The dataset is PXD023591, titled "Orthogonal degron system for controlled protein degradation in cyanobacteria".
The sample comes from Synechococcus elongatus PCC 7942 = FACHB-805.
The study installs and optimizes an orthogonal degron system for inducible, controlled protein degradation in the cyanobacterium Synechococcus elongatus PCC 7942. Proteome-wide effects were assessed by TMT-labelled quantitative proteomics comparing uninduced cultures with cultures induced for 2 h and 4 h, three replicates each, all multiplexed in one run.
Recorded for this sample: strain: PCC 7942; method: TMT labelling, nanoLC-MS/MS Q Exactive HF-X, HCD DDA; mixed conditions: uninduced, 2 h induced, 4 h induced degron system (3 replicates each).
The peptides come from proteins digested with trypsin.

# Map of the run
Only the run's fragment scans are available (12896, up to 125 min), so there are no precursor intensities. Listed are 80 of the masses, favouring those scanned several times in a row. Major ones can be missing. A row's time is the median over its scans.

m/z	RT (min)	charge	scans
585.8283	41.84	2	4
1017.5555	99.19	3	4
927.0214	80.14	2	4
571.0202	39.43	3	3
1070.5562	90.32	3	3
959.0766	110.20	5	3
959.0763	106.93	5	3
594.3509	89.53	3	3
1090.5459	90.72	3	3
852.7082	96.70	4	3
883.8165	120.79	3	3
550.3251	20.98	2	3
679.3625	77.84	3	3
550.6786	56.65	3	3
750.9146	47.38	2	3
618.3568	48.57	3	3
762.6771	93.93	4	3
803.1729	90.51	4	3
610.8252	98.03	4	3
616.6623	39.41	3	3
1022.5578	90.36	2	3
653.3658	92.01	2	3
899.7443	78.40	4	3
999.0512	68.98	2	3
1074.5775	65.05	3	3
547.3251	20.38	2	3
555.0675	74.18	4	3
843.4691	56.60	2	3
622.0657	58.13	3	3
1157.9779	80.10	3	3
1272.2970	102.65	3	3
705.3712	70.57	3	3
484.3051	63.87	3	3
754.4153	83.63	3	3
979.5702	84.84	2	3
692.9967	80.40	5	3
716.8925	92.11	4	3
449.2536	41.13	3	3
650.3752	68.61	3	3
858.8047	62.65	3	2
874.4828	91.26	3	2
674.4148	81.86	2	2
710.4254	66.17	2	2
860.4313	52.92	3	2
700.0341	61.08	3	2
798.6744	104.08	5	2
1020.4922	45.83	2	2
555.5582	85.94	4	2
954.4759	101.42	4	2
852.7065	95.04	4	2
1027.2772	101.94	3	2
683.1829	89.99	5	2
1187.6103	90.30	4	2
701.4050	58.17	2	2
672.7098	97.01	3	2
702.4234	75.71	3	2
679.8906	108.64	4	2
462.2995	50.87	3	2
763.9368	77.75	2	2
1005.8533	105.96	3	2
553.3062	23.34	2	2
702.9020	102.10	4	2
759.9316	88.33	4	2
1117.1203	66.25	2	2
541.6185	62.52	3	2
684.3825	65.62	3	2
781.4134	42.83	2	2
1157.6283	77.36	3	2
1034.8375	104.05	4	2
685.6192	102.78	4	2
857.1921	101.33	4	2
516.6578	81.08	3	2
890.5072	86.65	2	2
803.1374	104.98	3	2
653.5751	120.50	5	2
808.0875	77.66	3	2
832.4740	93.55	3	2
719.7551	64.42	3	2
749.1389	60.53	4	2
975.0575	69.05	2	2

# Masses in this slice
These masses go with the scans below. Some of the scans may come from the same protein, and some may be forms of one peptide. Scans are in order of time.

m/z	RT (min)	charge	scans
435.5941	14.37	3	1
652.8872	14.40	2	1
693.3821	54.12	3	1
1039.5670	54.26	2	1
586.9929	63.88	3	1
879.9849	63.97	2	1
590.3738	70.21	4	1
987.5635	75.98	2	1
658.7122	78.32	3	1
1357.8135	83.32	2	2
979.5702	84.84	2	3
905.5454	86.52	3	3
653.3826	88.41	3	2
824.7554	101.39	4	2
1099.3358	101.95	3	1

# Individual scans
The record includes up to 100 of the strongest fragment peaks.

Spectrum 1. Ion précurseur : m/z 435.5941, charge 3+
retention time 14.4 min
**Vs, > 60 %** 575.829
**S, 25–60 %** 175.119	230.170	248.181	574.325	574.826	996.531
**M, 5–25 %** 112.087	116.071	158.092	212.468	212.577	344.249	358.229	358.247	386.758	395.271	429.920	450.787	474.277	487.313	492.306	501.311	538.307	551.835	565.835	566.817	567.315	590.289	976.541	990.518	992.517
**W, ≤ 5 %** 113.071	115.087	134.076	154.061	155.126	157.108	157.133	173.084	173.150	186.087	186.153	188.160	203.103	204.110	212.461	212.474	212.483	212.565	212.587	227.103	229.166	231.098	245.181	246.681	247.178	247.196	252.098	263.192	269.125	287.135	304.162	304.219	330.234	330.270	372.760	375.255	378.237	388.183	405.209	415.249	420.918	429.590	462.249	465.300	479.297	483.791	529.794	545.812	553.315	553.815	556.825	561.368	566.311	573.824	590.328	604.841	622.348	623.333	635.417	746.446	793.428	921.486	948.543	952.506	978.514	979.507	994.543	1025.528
Interpreted peaks:
- 175.119: y1+
- 230.170: whole tag
- 450.787: b4++
- 565.835: b6++
- 501.311: b5++
- 386.758: b3++
- 158.092: y1-NH3+
- 590.289: y5+
- 474.277: y6++
- 358.229: b1+
- 112.087: immonium R-NH3
- 358.247: b2++
- 429.920: p-NH3+++
- 492.306: b5-H2O++
- 330.234: a1+
- 304.162: y2+
- 405.209: y3+
- 287.135: y2-NH3+
- 388.183: y3-NH3+
- 157.108: y1-H2O+
- 556.825: b6-H2O++
- 429.590: p-H2O+++
Peptide: [TMT6plex]-QK[TMT6plex]GQTER
Estimated confidence: 0.99

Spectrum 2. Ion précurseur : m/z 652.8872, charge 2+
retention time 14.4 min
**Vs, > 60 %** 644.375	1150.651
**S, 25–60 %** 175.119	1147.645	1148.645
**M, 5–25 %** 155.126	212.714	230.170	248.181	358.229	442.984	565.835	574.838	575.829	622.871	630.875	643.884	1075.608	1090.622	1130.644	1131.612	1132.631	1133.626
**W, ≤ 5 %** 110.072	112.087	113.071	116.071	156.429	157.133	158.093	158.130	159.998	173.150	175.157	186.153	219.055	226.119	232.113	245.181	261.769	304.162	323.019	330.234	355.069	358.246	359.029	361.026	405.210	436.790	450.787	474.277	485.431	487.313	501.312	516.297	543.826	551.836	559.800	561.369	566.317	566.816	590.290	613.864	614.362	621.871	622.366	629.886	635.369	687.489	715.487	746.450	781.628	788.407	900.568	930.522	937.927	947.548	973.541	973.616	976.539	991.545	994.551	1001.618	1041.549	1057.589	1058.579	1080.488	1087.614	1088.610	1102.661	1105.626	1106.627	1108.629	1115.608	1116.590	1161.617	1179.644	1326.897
Same neutral mass as scan 1, in a different charge state and at about the same time. Recurring here: that scan's b4++, b5++, b6++, y1+, y2+, y3+, y5+ and y6++.
Interpreted peaks:
- 644.375: p-NH3++
- 175.119: y1+
- 230.170: whole tag
- 565.835: b6++
- 643.884: p-H2O++
- 358.229: b1+
- 947.548: y6+
- 590.290: y5+
- 450.787: b4++
- 112.087: immonium R-NH3
- 501.312: b5++
- 900.568: b4+
- 304.162: y2+
- 330.234: a1+
- 715.487: b2+
- 405.210: y3+
- 474.277: y6++
- 930.522: y6-NH3+
- 158.093: y1-NH3+
- 1001.618: b5+
- 973.616: a5+
- 687.489: a2+
Peptide: [TMT6plex]-QK[TMT6plex]GQTER
Estimated confidence: 0.98

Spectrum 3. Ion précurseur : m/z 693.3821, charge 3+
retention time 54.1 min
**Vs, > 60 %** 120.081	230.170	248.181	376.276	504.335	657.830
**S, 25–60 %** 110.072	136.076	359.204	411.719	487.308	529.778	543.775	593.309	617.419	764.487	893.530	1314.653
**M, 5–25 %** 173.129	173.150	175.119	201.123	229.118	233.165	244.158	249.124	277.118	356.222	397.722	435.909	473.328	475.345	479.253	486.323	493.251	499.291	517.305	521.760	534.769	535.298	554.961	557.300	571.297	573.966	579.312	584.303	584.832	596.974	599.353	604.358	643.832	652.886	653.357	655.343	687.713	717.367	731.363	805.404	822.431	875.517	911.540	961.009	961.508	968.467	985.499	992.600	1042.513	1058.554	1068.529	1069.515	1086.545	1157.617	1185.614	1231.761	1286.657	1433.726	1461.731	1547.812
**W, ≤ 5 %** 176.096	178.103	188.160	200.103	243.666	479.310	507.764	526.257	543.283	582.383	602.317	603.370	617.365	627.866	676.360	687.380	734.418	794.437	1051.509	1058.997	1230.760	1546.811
Interpreted peaks:
- 504.335: y2+
- 657.830: b9++
- 376.276: y1+
- 230.170: whole tag
- 120.081: immonium F
- 617.419: y3+
- 543.775: b7++
- 764.487: y4+
- 893.530: y5+
- 487.308: y2-NH3+
- 593.309: b8++
- 136.076: immonium Y
- 411.719: b5++
- 1314.653: b9+
- 534.769: b7-H2O++
- 1086.545: b7+
- 493.251: b6++
- 731.363: b10++
- 805.404: b5-NH3+
- 1286.657: a9+
- 822.431: b5+
- 1157.617: a8+
- 1069.515: b7-NH3+
- 1058.554: a7+
- 1433.726: a10+
- 1068.529: b7-H2O+
- 968.467: b6-NH3+
- 173.129: internal-TV-CO
- 277.118: internal-EF
- 249.124: internal-EF-CO
- 875.517: y5-H2O+
- 985.499: b6+
- 244.158: y2-NH3++
- 1185.614: b8+
- 584.303: b8-H2O++
- 992.600: y6+
- 201.123: internal-TV
- 229.118: internal-VE
- 486.323: y2-H2O+
- 687.713: p-NH3+++
- 1461.731: b10+
- 676.360: b4-NH3+
- 687.380: p-H2O+++
- 794.437: a5+
Peptide: [TMT6plex]-YRGSEYTVEFLQK[TMT6plex]
Estimated confidence: 0.99

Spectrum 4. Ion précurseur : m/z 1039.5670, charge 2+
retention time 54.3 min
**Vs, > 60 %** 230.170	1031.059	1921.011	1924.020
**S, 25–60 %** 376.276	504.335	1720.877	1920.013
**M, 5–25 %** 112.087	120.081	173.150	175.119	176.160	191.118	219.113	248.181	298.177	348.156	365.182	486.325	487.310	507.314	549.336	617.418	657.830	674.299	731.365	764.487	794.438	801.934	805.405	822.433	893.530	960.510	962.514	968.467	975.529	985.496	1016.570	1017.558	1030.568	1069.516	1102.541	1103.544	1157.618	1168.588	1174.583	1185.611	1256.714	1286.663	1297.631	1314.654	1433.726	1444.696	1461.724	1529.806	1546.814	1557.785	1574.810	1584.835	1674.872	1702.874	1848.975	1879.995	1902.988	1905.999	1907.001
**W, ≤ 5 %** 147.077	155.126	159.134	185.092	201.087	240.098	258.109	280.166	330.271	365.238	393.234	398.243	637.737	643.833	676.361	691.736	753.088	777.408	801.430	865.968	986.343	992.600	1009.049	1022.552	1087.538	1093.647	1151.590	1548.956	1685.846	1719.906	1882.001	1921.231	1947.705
The same neutral mass as scan 3, in a different charge state and at about the same time. Shared peaks include that scan's b10+, b10++, y1+, y2+, y3+, y4+, y5+ and y6+.
Interpreted peaks:
- 230.170: whole tag
- 1031.059: p-NH3++
- 376.276: y1+
- 504.335: y2+
- 1030.568: p-H2O++
- 1314.654: b9+
- 764.487: y4+
- 1702.874: b12+
- 657.830: b9++
- 617.418: y3+
- 1546.814: a11+
- 1297.631: b9-NH3+
- 120.081: immonium F
- 1529.806: y11+
- 822.433: b5+
- 1674.872: a12+
- 1256.714: y8+
- 805.405: b5-NH3+
- 1286.663: a9+
- 549.336: b2+
- 1461.724: b10+
- 731.365: b10++
- 1157.618: a8+
- 1168.588: b8-NH3+
- 1574.810: b11+
- 893.530: y5+
- 1444.696: b10-NH3+
- 794.438: a5+
- 968.467: b6-NH3+
- 1433.726: a10+
- 112.087: immonium R-NH3
- 1557.785: b11-NH3+
- 487.310: y2-NH3+
- 1069.516: b7-NH3+
- 1185.611: b8+
- 985.496: b6+
- 486.325: y2-H2O+
- 1093.647: y7+
- 365.238: a1+
- 992.600: y6+
- 1685.846: b12-NH3+
- 393.234: b1+
- 676.361: b4-NH3+
Peptide: [TMT6plex]-YRGSEYTVEFLQK[TMT6plex]
Estimated confidence: 0.99

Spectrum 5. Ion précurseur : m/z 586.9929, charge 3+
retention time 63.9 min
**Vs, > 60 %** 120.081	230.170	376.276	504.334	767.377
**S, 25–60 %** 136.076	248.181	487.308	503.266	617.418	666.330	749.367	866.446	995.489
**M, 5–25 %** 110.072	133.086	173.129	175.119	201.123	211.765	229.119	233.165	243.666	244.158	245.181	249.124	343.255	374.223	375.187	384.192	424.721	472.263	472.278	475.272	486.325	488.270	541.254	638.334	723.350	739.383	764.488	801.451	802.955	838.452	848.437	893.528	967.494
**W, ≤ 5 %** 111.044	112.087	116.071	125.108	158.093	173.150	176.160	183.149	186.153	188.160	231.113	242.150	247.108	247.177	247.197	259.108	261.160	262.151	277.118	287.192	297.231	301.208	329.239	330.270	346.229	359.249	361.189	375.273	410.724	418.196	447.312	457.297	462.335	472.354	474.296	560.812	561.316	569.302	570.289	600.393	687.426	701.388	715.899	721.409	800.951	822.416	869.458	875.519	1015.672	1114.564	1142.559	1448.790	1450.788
Against scan 4, this peptide measures about 319.16 Da lighter. Shared peaks include scan 4's y1+, y2+, y3+, y4+ and y5+. Shifted by that mass: scan 4's b5+ to 503.266 (b3+ here), b6+ to 666.330 (b4+ here), b8+ to 866.446 (b6+ here), b9+ to 995.489 (b7+ here), b10+ to 1142.559 (b8+ here).
Interpreted peaks:
- 120.081: immonium F
- 504.334: y2+
- 376.276: y1+
- 767.377: b5+
- 230.170: whole tag
- 749.367: b5-H2O+
- 503.266: b3+
- 995.489: b7+
- 666.330: b4+
- 617.418: y3+
- 136.076: immonium Y
- 487.308: y2-NH3+
- 866.446: b6+
- 764.488: y4+
- 739.383: a5+
- 229.119: internal-VE
- 638.334: a4+
- 475.272: a3+
- 249.124: internal-EF-CO
- 233.165: internal-FL-CO
- 486.325: y2-H2O+
- 244.158: y2-NH3++
- 967.494: a7+
- 201.123: internal-TV
- 374.223: b2+
- 893.528: y5+
- 848.437: b6-H2O+
- 838.452: a6+
- 173.129: internal-TV-CO
- 1142.559: b8+
- 875.519: y5-H2O+
- 242.150: internal-LQ
- 277.118: internal-EF
- 600.393: y3-NH3+
- 259.108: internal-EF-H2O
- 287.192: b1+
- 1114.564: a8+
- 359.249: y1-NH3+
- 346.229: a2+
- 261.160: internal-FL
Peptide: [TMT6plex]-GSEYTVEFLQK[TMT6plex]
Estimated confidence: 0.99

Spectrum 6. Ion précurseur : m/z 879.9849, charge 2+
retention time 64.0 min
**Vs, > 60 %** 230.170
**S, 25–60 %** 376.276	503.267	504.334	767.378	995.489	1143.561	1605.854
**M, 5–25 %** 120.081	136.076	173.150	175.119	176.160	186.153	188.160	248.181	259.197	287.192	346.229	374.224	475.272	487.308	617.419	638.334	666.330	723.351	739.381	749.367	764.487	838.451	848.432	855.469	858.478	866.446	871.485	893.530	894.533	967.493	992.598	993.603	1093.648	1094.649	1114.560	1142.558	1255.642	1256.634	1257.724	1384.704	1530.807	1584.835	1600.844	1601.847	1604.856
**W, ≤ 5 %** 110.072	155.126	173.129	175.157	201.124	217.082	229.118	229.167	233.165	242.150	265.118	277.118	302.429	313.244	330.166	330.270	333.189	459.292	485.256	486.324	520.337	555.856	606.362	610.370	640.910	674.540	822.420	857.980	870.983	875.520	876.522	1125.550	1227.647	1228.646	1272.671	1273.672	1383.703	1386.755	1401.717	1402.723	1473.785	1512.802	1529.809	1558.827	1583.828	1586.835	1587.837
Same neutral mass as scan 5, at another charge and at about the same time. Shared peaks include that scan's b6+, b7+, b8+, y1+, y2+, y3+, y4+ and y5+.
Interpreted peaks:
- 230.170: whole tag
- 376.276: y1+
- 995.489: b7+
- 503.267: b3+
- 767.378: b5+
- 504.334: y2+
- 1143.561: b8+ 13C
- 1142.558: b8+
- 666.330: b4+
- 866.446: b6+
- 617.419: y3+
- 764.487: y4+
- 475.272: a3+
- 894.533: y5+ 13C
- 893.530: y5+
- 638.334: a4+
- 374.224: b2+
- 1256.634: b9+ 13C
- 287.192: b1+
- 1255.642: b9+
- 120.081: immonium F
- 1094.649: y7+ 13C
- 1093.648: y7+
- 346.229: a2+
- 739.381: a5+
- 749.367: b5-H2O+
- 838.451: a6+
- 992.598: y6+
- 487.308: y2-NH3+
- 1114.560: a8+
- 259.197: a1+
- 136.076: immonium Y
- 848.432: b6-H2O+
- 967.493: a7+
- 1383.703: b10+
- 229.118: internal-VE
- 486.324: y2-H2O+
- 876.522: y5-H2O+ 13C
- 1228.646: a9+ 13C
- 1227.647: a9+
- 870.983: p-H2O++
- 217.082: internal-SE
- 875.520: y5-H2O+
- 201.124: internal-TV
- 330.166: internal-TVE
- 277.118: internal-EF
- 242.150: internal-LQ
- 173.129: internal-TV-CO
- 485.256: b3-H2O+
- 265.118: internal-YT
Peptide: [TMT6plex]-GSEYTVEFLQK[TMT6plex]
Estimated confidence: 0.99

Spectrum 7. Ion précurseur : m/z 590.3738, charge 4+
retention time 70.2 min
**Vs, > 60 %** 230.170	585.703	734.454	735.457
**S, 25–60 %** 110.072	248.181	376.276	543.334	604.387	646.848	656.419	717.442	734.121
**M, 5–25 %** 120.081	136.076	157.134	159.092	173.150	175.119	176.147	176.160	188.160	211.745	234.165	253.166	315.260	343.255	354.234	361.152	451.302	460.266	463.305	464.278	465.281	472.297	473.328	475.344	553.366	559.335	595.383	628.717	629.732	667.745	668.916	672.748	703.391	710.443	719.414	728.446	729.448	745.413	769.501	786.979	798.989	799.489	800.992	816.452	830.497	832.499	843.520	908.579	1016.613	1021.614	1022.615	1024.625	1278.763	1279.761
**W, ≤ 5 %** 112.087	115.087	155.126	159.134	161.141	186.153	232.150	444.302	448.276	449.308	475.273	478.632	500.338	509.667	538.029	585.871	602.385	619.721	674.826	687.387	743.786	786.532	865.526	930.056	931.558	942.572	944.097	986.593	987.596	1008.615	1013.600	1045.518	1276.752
Interpreted peaks:
- 230.170: whole tag
- 585.703: b11+++
- 717.442: y8++
- 604.387: y3+
- 543.334: b3+
- 656.419: b4+
- 376.276: y1+
- 463.305: b6++
- 475.344: y2+
- 472.297: b2+
- 629.732: y12+++
- 672.748: y13+++
- 120.081: immonium F
- 343.255: b1+
- 769.501: b5+
- 832.499: y5+
- 628.717: b12+++
- 719.414: y4+
- 786.979: y9-NH3++
- 315.260: a1+
- 908.579: y11++
- 668.916: y7++
- 830.497: internal-PFK[TMT6plex]LD
- 843.520: y10-NH3++
- 595.383: y6++
- 478.632: y8+++
- 112.087: immonium R-NH3
- 585.871: p-H2O++++
- 1008.615: y13++
- 602.385: internal-PFK[TMT6plex]
- 944.097: y12++
- 509.667: b9+++
- 942.572: b12++
- 444.302: a2+
Peptide: [TMT6plex]-IEAIIRPFK[TMT6plex]LDEVK[TMT6plex]
Estimated confidence: 0.99

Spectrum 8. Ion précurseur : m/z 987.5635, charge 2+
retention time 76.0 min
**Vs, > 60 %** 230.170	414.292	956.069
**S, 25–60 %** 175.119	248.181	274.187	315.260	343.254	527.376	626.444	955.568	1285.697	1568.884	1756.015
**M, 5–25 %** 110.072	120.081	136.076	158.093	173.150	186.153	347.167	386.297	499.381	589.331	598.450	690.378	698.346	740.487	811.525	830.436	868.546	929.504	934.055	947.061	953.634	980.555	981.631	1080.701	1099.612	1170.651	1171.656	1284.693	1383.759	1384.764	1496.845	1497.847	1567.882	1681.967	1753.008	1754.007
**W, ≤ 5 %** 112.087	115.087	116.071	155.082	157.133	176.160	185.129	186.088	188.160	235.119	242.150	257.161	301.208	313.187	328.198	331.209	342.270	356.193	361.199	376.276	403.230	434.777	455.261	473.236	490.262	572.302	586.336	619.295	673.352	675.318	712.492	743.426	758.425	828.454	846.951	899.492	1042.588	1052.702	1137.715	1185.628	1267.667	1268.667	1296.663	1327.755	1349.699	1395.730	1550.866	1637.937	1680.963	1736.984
Interpreted peaks:
- 230.170: whole tag
- 414.292: b2+
- 527.376: b3+
- 343.254: b1+
- 175.119: y1+
- 315.260: a1+
- 1568.884: y16-CH4SO+ 13C
- 626.444: b4+
- 274.187: y2+
- 955.568: p-CH4SO++
- 1285.697: y13-CH4SO+ 13C
- 1284.693: y13-CH4SO+
- 1567.882: y16-CH4SO+
- 868.546: b7+
- 1384.764: y14-CH4SO+ 13C
- 740.487: b5+
- 1383.759: y14-CH4SO+
- 1099.612: y11-CH4SO+
- 1497.847: y15-CH4SO+ 13C
- 981.631: b8+
- 1171.656: y12-CH4SO+ 13C
- 589.331: y5+
- 1170.651: y12-CH4SO+
- 811.525: b6+
- 1496.845: y15-CH4SO+
- 499.381: a3+
- 158.093: y1-NH3+
- 1080.701: b9+
- 386.297: a2+
- 929.504: y9-CH4SO+
- 830.436: y8-CH4SO+
- 598.450: a4+
- 690.378: y6+
- 953.634: a8+
- 257.161: y2-NH3+
- 473.236: y4-NH3+
- 112.087: immonium R-NH3
- 673.352: y6-NH3+
- 403.230: y3+
- 1042.588: y10-CH4SO+
- 712.492: a5+
- 1137.715: b10+
- 356.193: internal-NAGI
- 490.262: y4+
- 1052.702: a9+
- 242.150: internal-AGI
- 572.302: y5-NH3+
Peptide: [TMT6plex]-IALVNAGIVGM[Oxidation]TVSEVR
Estimated confidence: 0.99

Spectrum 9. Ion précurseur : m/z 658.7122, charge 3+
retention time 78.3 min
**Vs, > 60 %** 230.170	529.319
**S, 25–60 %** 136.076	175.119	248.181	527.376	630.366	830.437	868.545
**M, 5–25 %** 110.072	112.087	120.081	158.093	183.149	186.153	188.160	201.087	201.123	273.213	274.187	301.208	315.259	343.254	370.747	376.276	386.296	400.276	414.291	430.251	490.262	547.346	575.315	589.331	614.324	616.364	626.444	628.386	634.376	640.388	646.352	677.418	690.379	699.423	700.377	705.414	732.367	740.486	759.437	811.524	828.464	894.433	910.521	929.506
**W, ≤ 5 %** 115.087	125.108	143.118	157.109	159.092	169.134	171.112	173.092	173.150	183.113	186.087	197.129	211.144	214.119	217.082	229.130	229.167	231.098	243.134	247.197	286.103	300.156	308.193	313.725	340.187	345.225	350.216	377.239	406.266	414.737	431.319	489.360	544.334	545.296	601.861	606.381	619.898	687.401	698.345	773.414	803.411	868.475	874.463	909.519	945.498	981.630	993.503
Same neutral mass as scan 8, at another charge, but 2 min later. Shared peaks include that scan's b6+, b7+, b8+, y1+, y2+, y4+, y5+ and y6+.
Interpreted peaks:
- 230.170: whole tag
- 175.119: y1+
- 868.545: b7+
- 527.376: b3+
- 830.437: y8-CH4SO+
- 626.444: b4+
- 414.291: b2+
- 929.506: y9-CH4SO+
- 740.486: b5+
- 343.254: b1+
- 811.524: b6+
- 158.093: y1-NH3+
- 274.187: y2+
- 690.379: y6+
- 315.259: a1+
- 894.433: y8+
- 490.262: y4+
- 112.087: immonium R-NH3
- 589.331: y5+
- 386.296: a2+
- 981.630: b8+
- 773.414: y7-CH4SO+
- 993.503: y9+
- 157.109: y1-H2O+
Peptide: [TMT6plex]-IALVNAGIVGM[Oxidation]TVSEVR
Estimated confidence: 0.99

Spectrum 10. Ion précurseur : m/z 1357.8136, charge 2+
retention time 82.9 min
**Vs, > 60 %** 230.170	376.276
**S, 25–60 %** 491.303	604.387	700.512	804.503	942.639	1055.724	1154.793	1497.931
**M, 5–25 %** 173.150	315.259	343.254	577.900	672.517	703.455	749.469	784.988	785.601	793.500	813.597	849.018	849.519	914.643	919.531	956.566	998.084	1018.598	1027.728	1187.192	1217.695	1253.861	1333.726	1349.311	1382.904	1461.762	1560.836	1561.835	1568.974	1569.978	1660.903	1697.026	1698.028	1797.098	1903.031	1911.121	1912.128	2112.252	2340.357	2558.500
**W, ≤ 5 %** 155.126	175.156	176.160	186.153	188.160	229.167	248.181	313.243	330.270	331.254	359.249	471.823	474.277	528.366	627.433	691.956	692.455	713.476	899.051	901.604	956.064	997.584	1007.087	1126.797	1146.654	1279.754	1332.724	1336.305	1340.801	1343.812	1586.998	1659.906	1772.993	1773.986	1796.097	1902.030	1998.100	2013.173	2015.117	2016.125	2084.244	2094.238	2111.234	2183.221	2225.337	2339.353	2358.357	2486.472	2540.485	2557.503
Interpreted peaks:
- 376.276: y1+
- 230.170: whole tag
- 942.639: b4+
- 491.303: y2+
- 1055.724: b5+
- 604.387: y3+
- 804.503: y5+
- 700.512: b2+
- 1497.931: b9+
- 1154.793: b6+
- 1217.695: y9+
- 813.597: b3+
- 1349.311: p-NH3++
- 1253.861: b7+
- 849.519: b11++ 13C
- 749.469: b9++
- 919.531: y6+
- 343.254: b1+
- 1698.028: b11+ 13C
- 1382.904: b8+
- 849.018: b11++
- 1911.121: b13+
- 1697.026: b11+
- 703.455: y4+
- 672.517: a2+
- 1797.098: b12+ 13C
- 1561.835: y12+ 13C
- 1569.978: b10+ 13C
- 914.643: a4+
- 1027.728: a5+
- 2112.252: b15+ 13C
- 1568.974: b10+
- 1560.836: y12+
- 1660.903: y13+ 13C
- 1018.598: y7+
- 784.988: b10++
- 315.259: a1+
- 1461.762: y11+
- 785.601: a3+
- 1333.726: y10+ 13C
- 998.084: b14-NH3++
- 1659.906: y13+
- 1773.986: y14+ 13C
- 2016.125: y16+ 13C
- 1126.797: a6+
- 2339.353: b17+
- 1332.724: y10+
- 956.064: b13++
- 1796.097: b12+
- 1772.993: y14+
- 2111.234: b15+
- 1146.654: y8+
- 997.584: b14-H2O++
- 474.277: y2-NH3+
- 2015.117: y16+
- 1998.100: y16-NH3+
- 1902.030: y15+
- 713.476: internal-K[TMT6plex]LEI
- 359.249: y1-NH3+
Peptide: [TMT6plex]-LK[TMT6plex]LEIVVEDAQVDTVIDK[TMT6plex]
Estimated confidence: 0.99

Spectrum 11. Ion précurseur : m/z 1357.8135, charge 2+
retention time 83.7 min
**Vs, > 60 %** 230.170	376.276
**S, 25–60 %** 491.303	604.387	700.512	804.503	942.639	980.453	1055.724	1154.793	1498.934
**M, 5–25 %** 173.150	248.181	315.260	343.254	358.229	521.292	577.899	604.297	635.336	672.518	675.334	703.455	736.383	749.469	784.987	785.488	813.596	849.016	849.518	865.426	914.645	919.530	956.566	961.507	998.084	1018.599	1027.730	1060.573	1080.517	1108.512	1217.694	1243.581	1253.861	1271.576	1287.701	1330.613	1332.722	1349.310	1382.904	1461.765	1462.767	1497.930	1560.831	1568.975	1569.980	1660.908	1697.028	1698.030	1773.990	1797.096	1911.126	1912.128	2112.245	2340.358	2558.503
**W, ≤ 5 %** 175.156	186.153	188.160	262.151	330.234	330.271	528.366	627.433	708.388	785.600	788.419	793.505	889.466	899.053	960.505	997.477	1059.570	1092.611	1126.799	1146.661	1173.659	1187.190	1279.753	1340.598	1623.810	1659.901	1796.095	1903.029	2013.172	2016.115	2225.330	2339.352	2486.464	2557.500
Same precursor as scan 10. Recurring here: scan 10's y6+, y7+, y8+, y9+, y10+, y11+, y12+ and y13+.
Interpreted peaks:
- 376.276: y1+
- 230.170: whole tag
- 942.639: b4+
- 700.512: b2+
- 804.503: y5+
- 491.303: y2+
- 604.387: y3+
- 1498.934: b9+ 13C
- 1055.724: b5+
- 1154.793: b6+
- 1497.930: b9+
- 1912.128: b13+ 13C
- 813.596: b3+
- 1253.861: b7+
- 1217.694: y9+
- 1349.310: p-NH3++
- 919.530: y6+
- 1698.030: b11+ 13C
- 343.254: b1+
- 749.469: b9++
- 1382.904: b8+
- 849.518: b11++ 13C
- 703.455: y4+
- 1911.126: b13+
- 672.518: a2+
- 785.488: b10++ 13C
- 1660.908: y13+ 13C
- 1560.831: y12+
- 1027.730: a5+
- 849.016: b11++
- 1797.096: b12+ 13C
- 1569.980: b10+ 13C
- 1018.599: y7+
- 1697.028: b11+
- 914.645: a4+
- 784.987: b10++
- 1462.767: y11+ 13C
- 1568.975: b10+
- 315.260: a1+
- 1332.722: y10+
- 998.084: b14-NH3++
- 1461.765: y11+
- 1659.901: y13+
- 785.600: a3+
- 2339.352: b17+
- 1796.095: b12+
- 1146.661: y8+
- 1126.799: a6+
Peptide: [TMT6plex]-LK[TMT6plex]LEIVVEDAQVDTVIDK[TMT6plex]
Estimated confidence: 0.99

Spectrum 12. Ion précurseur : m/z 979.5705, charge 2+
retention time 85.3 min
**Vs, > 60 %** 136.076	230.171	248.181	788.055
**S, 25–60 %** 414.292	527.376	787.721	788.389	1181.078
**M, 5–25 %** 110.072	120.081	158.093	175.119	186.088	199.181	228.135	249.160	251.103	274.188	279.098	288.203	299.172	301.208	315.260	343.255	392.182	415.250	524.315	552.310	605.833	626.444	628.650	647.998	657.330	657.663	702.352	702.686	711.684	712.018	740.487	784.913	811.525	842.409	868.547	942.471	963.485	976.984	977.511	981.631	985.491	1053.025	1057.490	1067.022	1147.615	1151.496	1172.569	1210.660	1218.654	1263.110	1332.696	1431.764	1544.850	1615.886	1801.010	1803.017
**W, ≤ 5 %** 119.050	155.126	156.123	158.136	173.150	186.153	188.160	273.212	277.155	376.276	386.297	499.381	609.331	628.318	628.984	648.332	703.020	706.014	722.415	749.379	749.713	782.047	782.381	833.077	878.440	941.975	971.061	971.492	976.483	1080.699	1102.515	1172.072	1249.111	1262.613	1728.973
Compared with scan 8, the neutral mass is about 15.99 Da lighter. Shared peaks include scan 8's b4+, b5+, b6+, b7+, b8+, b9+, y1+ and y2+.
Interpreted peaks:
- 230.171: whole tag
- 414.292: b2+
- 527.376: b3+
- 343.255: b1+
- 175.119: y1+
- 315.260: a1+
- 1332.696: y13+
- 1615.886: y16+
- 274.188: y2+
- 1431.764: y14+
- 626.444: b4+
- 868.547: b7+
- 1147.615: y11+
- 740.487: b5+
- 1544.850: y15+
- 158.093: y1-NH3+
- 1218.654: y12+
- 981.631: b8+
- 977.511: y9+
- 811.525: b6+
- 878.440: y8+
- 386.297: a2+
- 1080.699: b9+
- 499.381: a3+
- 971.061: p-NH3++
Peptide: [TMT6plex]-IALVNAGIVGMTVSEVR
Estimated confidence: 0.99

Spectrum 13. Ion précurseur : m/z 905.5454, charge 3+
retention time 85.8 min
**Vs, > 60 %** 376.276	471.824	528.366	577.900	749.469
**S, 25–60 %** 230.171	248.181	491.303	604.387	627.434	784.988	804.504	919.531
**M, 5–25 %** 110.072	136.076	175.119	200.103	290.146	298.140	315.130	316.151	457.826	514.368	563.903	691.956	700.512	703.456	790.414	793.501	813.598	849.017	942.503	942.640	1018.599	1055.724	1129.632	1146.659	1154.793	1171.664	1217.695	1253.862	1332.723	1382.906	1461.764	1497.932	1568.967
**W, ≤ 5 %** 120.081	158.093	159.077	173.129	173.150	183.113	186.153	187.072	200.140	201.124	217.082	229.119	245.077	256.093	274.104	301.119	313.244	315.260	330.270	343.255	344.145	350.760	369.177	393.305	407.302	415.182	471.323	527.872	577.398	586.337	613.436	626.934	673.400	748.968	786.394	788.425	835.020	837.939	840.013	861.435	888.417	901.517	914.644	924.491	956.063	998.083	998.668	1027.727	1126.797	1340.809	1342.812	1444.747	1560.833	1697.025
The same neutral mass as scan 10, in a different charge state, but 3 min later. The peaks in common include scan 10's y5+, y6+, y7+, y8+, y9+, y10+, y11+ and y12+.
Interpreted peaks:
- 749.469: b9++
- 577.900: b6++
- 376.276: y1+
- 471.824: b4++
- 528.366: b5++
- 604.387: y3+
- 230.171: whole tag
- 919.531: y6+
- 627.434: b7++
- 491.303: y2+
- 784.988: b10++
- 804.504: y5+
- 691.956: b8++
- 1018.599: y7+
- 849.017: b11++
- 703.456: y4+
- 1055.724: b5+
- 1154.793: b6+
- 942.640: b4+
- 1497.932: b9+
- 1253.862: b7+
- 700.512: b2+
- 1217.695: y9+
- 200.103: internal-AQ
- 1129.632: y8-NH3+
- 1382.906: b8+
- 298.140: internal-VDT-H2O
- 316.151: internal-VDT
- 1332.723: y10+
- 1568.967: b10+
- 1146.659: y8+
- 813.598: b3+
- 315.130: internal-DAQ
- 1461.764: y11+
- 344.145: internal-VED
- 183.113: internal-TV-H2O
- 1027.727: a5+
- 343.255: b1+
- 901.517: y6-H2O+
- 201.124: internal-TV
- 350.760: b2++
- 187.072: internal-DA
- 229.119: internal-VE
- 956.063: b13++
- 159.077: internal-DA-CO
- 217.082: internal-DT
- 407.302: b3++
- 914.644: a4+
- 315.260: a1+
- 173.129: internal-TV-CO
- 1560.833: y12+
- 840.013: b11-H2O++
- 1697.025: b11+
- 245.077: internal-ED
- 1126.797: a6+
- 415.182: internal-VEDA
- 998.083: b14-NH3++
- 1444.747: y11-NH3+
Peptide: [TMT6plex]-LK[TMT6plex]LEIVVEDAQVDTVIDK[TMT6plex]
Estimated confidence: 0.99

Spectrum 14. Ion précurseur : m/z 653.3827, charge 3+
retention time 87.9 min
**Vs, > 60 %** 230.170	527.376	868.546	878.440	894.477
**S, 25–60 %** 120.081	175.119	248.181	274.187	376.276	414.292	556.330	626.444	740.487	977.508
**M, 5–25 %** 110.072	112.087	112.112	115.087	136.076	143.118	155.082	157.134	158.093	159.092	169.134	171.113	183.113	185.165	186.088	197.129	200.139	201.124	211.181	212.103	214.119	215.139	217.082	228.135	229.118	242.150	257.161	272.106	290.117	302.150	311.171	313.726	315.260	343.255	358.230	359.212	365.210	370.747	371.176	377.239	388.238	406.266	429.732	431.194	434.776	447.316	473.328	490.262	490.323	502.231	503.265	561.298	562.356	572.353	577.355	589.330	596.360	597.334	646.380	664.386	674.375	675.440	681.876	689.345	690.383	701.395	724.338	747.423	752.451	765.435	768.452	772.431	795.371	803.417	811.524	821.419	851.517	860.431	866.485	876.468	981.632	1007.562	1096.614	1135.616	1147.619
Same neutral mass as scan 12, at another charge, but 3 min later. The peaks in common include that scan's b6+, b7+, b8+, y1+, y2+, y8+, y9+ and y11+.
Interpreted peaks:
- 868.546: b7+
- 878.440: y8+
- 527.376: b3+
- 230.170: whole tag
- 175.119: y1+
- 626.444: b4+
- 740.487: b5+
- 977.508: y9+
- 274.187: y2+
- 414.292: b2+
- 343.255: b1+
- 690.383: y6+
- 811.524: b6+
- 158.093: y1-NH3+
- 821.419: y7+
- 490.262: y4+
- 589.330: y5+
- 186.088: internal-NA
- 143.118: internal-GI-CO
- 214.119: internal-VN
- 183.113: internal-TV-H2O
- 242.150: internal-AGI
- 981.632: b8+
- 860.431: y8-H2O+
- 257.161: y2-NH3+
- 201.124: internal-TV
- 290.117: internal-GMT
- 171.113: internal-GI
- 315.260: a1+
- 112.087: immonium R-NH3
- 851.517: b7-NH3+
- 1147.619: y11+
- 217.082: internal-SE
- 272.106: internal-GMT-H2O
- 229.118: internal-EV
Peptide: [TMT6plex]-IALVNAGIVGMTVSEVR
Estimated confidence: 0.99
Likely interfering peptide: [TMT6plex]-ASPAPVLENLPTPPNLAEAAAIAR, charge 4, m/z 653.87; its peaks: b2+ 388.238, b4+ 556.330, y6+ 572.353, y7+ 701.395, b6+ 752.451, y8+ 772.431, y11+ 1096.614

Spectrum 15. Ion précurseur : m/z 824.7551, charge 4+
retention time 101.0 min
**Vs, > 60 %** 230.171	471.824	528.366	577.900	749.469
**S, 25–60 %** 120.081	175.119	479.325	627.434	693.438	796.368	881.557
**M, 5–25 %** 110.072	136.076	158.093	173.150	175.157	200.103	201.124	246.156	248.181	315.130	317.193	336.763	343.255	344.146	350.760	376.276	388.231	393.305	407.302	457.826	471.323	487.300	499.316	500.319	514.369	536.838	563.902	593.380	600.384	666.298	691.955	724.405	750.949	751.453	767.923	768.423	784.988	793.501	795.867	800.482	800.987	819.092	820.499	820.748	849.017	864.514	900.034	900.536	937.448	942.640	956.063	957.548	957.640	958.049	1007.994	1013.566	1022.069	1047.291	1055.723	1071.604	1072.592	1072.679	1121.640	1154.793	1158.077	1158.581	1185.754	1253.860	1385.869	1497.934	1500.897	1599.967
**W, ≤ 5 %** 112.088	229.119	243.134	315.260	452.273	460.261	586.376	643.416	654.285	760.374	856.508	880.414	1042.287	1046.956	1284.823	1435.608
Relative to scan 13, the neutral mass is about 581.38 Da heavier. Recurring here: that scan's b7+, b7++, b8++, b9+, b9++, b10++, b11++ and b13++. Shifted by that mass: that scan's y1+ to 957.640 (y7+ here), y3+ to 1185.754 (y9+ here), y4+ to 1284.823 (y10+ here), y5+ to 1385.869 (y11+ here), y6+ to 1500.897 (y12+ here).
Interpreted peaks:
- 471.824: b4++
- 577.900: b6++
- 528.366: b5++
- 230.171: whole tag
- 749.469: b9++
- 479.325: y7++
- 175.119: y1+
- 693.438: y11++
- 627.434: b7++
- 900.536: y15++ 13C
- 784.988: b10++
- 691.955: b8++
- 849.017: b11++
- 751.453: y12++ 13C
- 750.949: y12++
- 800.987: y13++ 13C
- 900.034: y15++
- 942.640: b4+
- 800.482: y13++
- 958.049: y16++ 13C
- 388.231: y4+
- 1185.754: y9+
- 1022.069: y17++
- 820.748: p-NH3++++ 13C
- 957.640: y7+
- 1154.793: b6+
- 350.760: b2++
- 1500.897: y12+
- 820.499: p-NH3++++
- 407.302: b3++
- 487.300: y5+
- 600.384: y6+
- 1055.723: b5+
- 957.548: y16++
- 343.255: b1+
- 864.514: y14++
- 1071.604: y18++
- 593.380: y9++
- 200.103: internal-AQ
- 158.093: y1-NH3+
- 956.063: b13++
- 1385.869: y11+
- 344.146: internal-VED
- 201.124: internal-TV
- 317.193: y3+
- 1599.967: y13+
- 315.130: internal-DAQ
- 246.156: y2+
- 1497.934: b9+
- 536.838: y8++
- 1253.860: b7+
- 1284.823: y10+
- 112.088: immonium R-NH3
- 315.260: a1+
- 229.119: internal-VE
- 243.134: internal-LE
- 586.376: internal-IDK[TMT6plex]
Peptide: [TMT6plex]-LK[TMT6plex]LEIVVEDAQVDTVIDK[TMT6plex]IVAAAR
Estimated confidence: 0.99

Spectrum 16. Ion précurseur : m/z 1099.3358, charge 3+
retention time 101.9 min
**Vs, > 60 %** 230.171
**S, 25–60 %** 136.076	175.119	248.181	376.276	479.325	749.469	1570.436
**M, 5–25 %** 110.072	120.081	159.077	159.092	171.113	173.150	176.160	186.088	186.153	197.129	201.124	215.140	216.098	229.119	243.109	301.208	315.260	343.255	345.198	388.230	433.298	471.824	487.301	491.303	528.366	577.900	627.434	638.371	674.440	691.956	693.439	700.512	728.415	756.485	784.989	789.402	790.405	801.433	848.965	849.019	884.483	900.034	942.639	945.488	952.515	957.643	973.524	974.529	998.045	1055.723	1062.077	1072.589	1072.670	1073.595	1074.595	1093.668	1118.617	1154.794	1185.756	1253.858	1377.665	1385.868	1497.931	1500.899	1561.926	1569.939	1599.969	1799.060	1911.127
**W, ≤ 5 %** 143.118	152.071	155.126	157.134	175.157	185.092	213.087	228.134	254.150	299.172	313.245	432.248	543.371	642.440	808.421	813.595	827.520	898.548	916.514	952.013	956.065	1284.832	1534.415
Same neutral mass as scan 15, in a different charge state. Shared peaks include that scan's y7++, y9+, y10+, y11+, y11++, y12+, y13+ and y15++.
Interpreted peaks:
- 230.171: whole tag
- 749.469: b9++
- 175.119: y1+
- 479.325: y7++
- 577.900: b6++
- 693.439: y11++
- 1500.899: y12+
- 528.366: b5++
- 1497.931: b9+
- 957.643: y7+
- 343.255: b1+
- 471.824: b4++
- 1185.756: y9+
- 942.639: b4+
- 849.019: b11++
- 1385.868: y11+
- 1154.794: b6+
- 627.434: b7++
- 1599.969: y13+
- 1055.723: b5+
- 1093.668: p-NH3+++
- 784.989: b10++
- 900.034: y15++
- 691.956: b8++
- 1072.670: y8+
- 700.512: b2+
- 487.301: y5+
- 1253.858: b7+
- 388.230: y4+
- 315.260: a1+
- 1799.060: y15+
- 1911.127: b13+
- 1284.832: y10+
- 898.548: b12++
- 299.172: internal-AQV
- 813.595: b3+
- 956.065: b13++
Peptide: [TMT6plex]-LK[TMT6plex]LEIVVEDAQVDTVIDK[TMT6plex]IVAAAR
Estimated confidence: 0.99

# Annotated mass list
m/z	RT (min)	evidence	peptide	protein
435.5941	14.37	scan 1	[TMT6plex]-QK[TMT6plex]GQTER	glnB
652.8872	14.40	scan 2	[TMT6plex]-QK[TMT6plex]GQTER	glnB
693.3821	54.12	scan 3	[TMT6plex]-YRGSEYTVEFLQK[TMT6plex]	glnB
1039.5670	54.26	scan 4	[TMT6plex]-YRGSEYTVEFLQK[TMT6plex]	glnB
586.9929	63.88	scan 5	[TMT6plex]-GSEYTVEFLQK[TMT6plex]	glnB
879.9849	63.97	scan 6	[TMT6plex]-GSEYTVEFLQK[TMT6plex]	glnB
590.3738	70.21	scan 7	[TMT6plex]-IEAIIRPFK[TMT6plex]LDEVK[TMT6plex]	glnB
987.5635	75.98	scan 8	[TMT6plex]-IALVNAGIVGM[Oxidation]TVSEVR	glnB
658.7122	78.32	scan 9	[TMT6plex]-IALVNAGIVGM[Oxidation]TVSEVR	glnB
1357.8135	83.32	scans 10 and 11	[TMT6plex]-LK[TMT6plex]LEIVVEDAQVDTVIDK[TMT6plex]	glnB
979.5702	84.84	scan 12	[TMT6plex]-IALVNAGIVGMTVSEVR	glnB
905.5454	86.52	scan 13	[TMT6plex]-LK[TMT6plex]LEIVVEDAQVDTVIDK[TMT6plex]	glnB
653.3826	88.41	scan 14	[TMT6plex]-IALVNAGIVGMTVSEVR	glnB
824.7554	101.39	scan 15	[TMT6plex]-LK[TMT6plex]LEIVVEDAQVDTVIDK[TMT6plex]IVAAAR	glnB
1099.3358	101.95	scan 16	[TMT6plex]-LK[TMT6plex]LEIVVEDAQVDTVIDK[TMT6plex]IVAAAR	glnB

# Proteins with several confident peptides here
- Scans 1, 2, 3, 4, 5, 6, 7, 8, 9, 10, 11, 12, 13, 14, 15 and 16: 7 peptides of Nitrogen regulatory protein P-II (glnB, P0A3F4). These scans cover residues 4-34 and 39-82 of its 112 residues.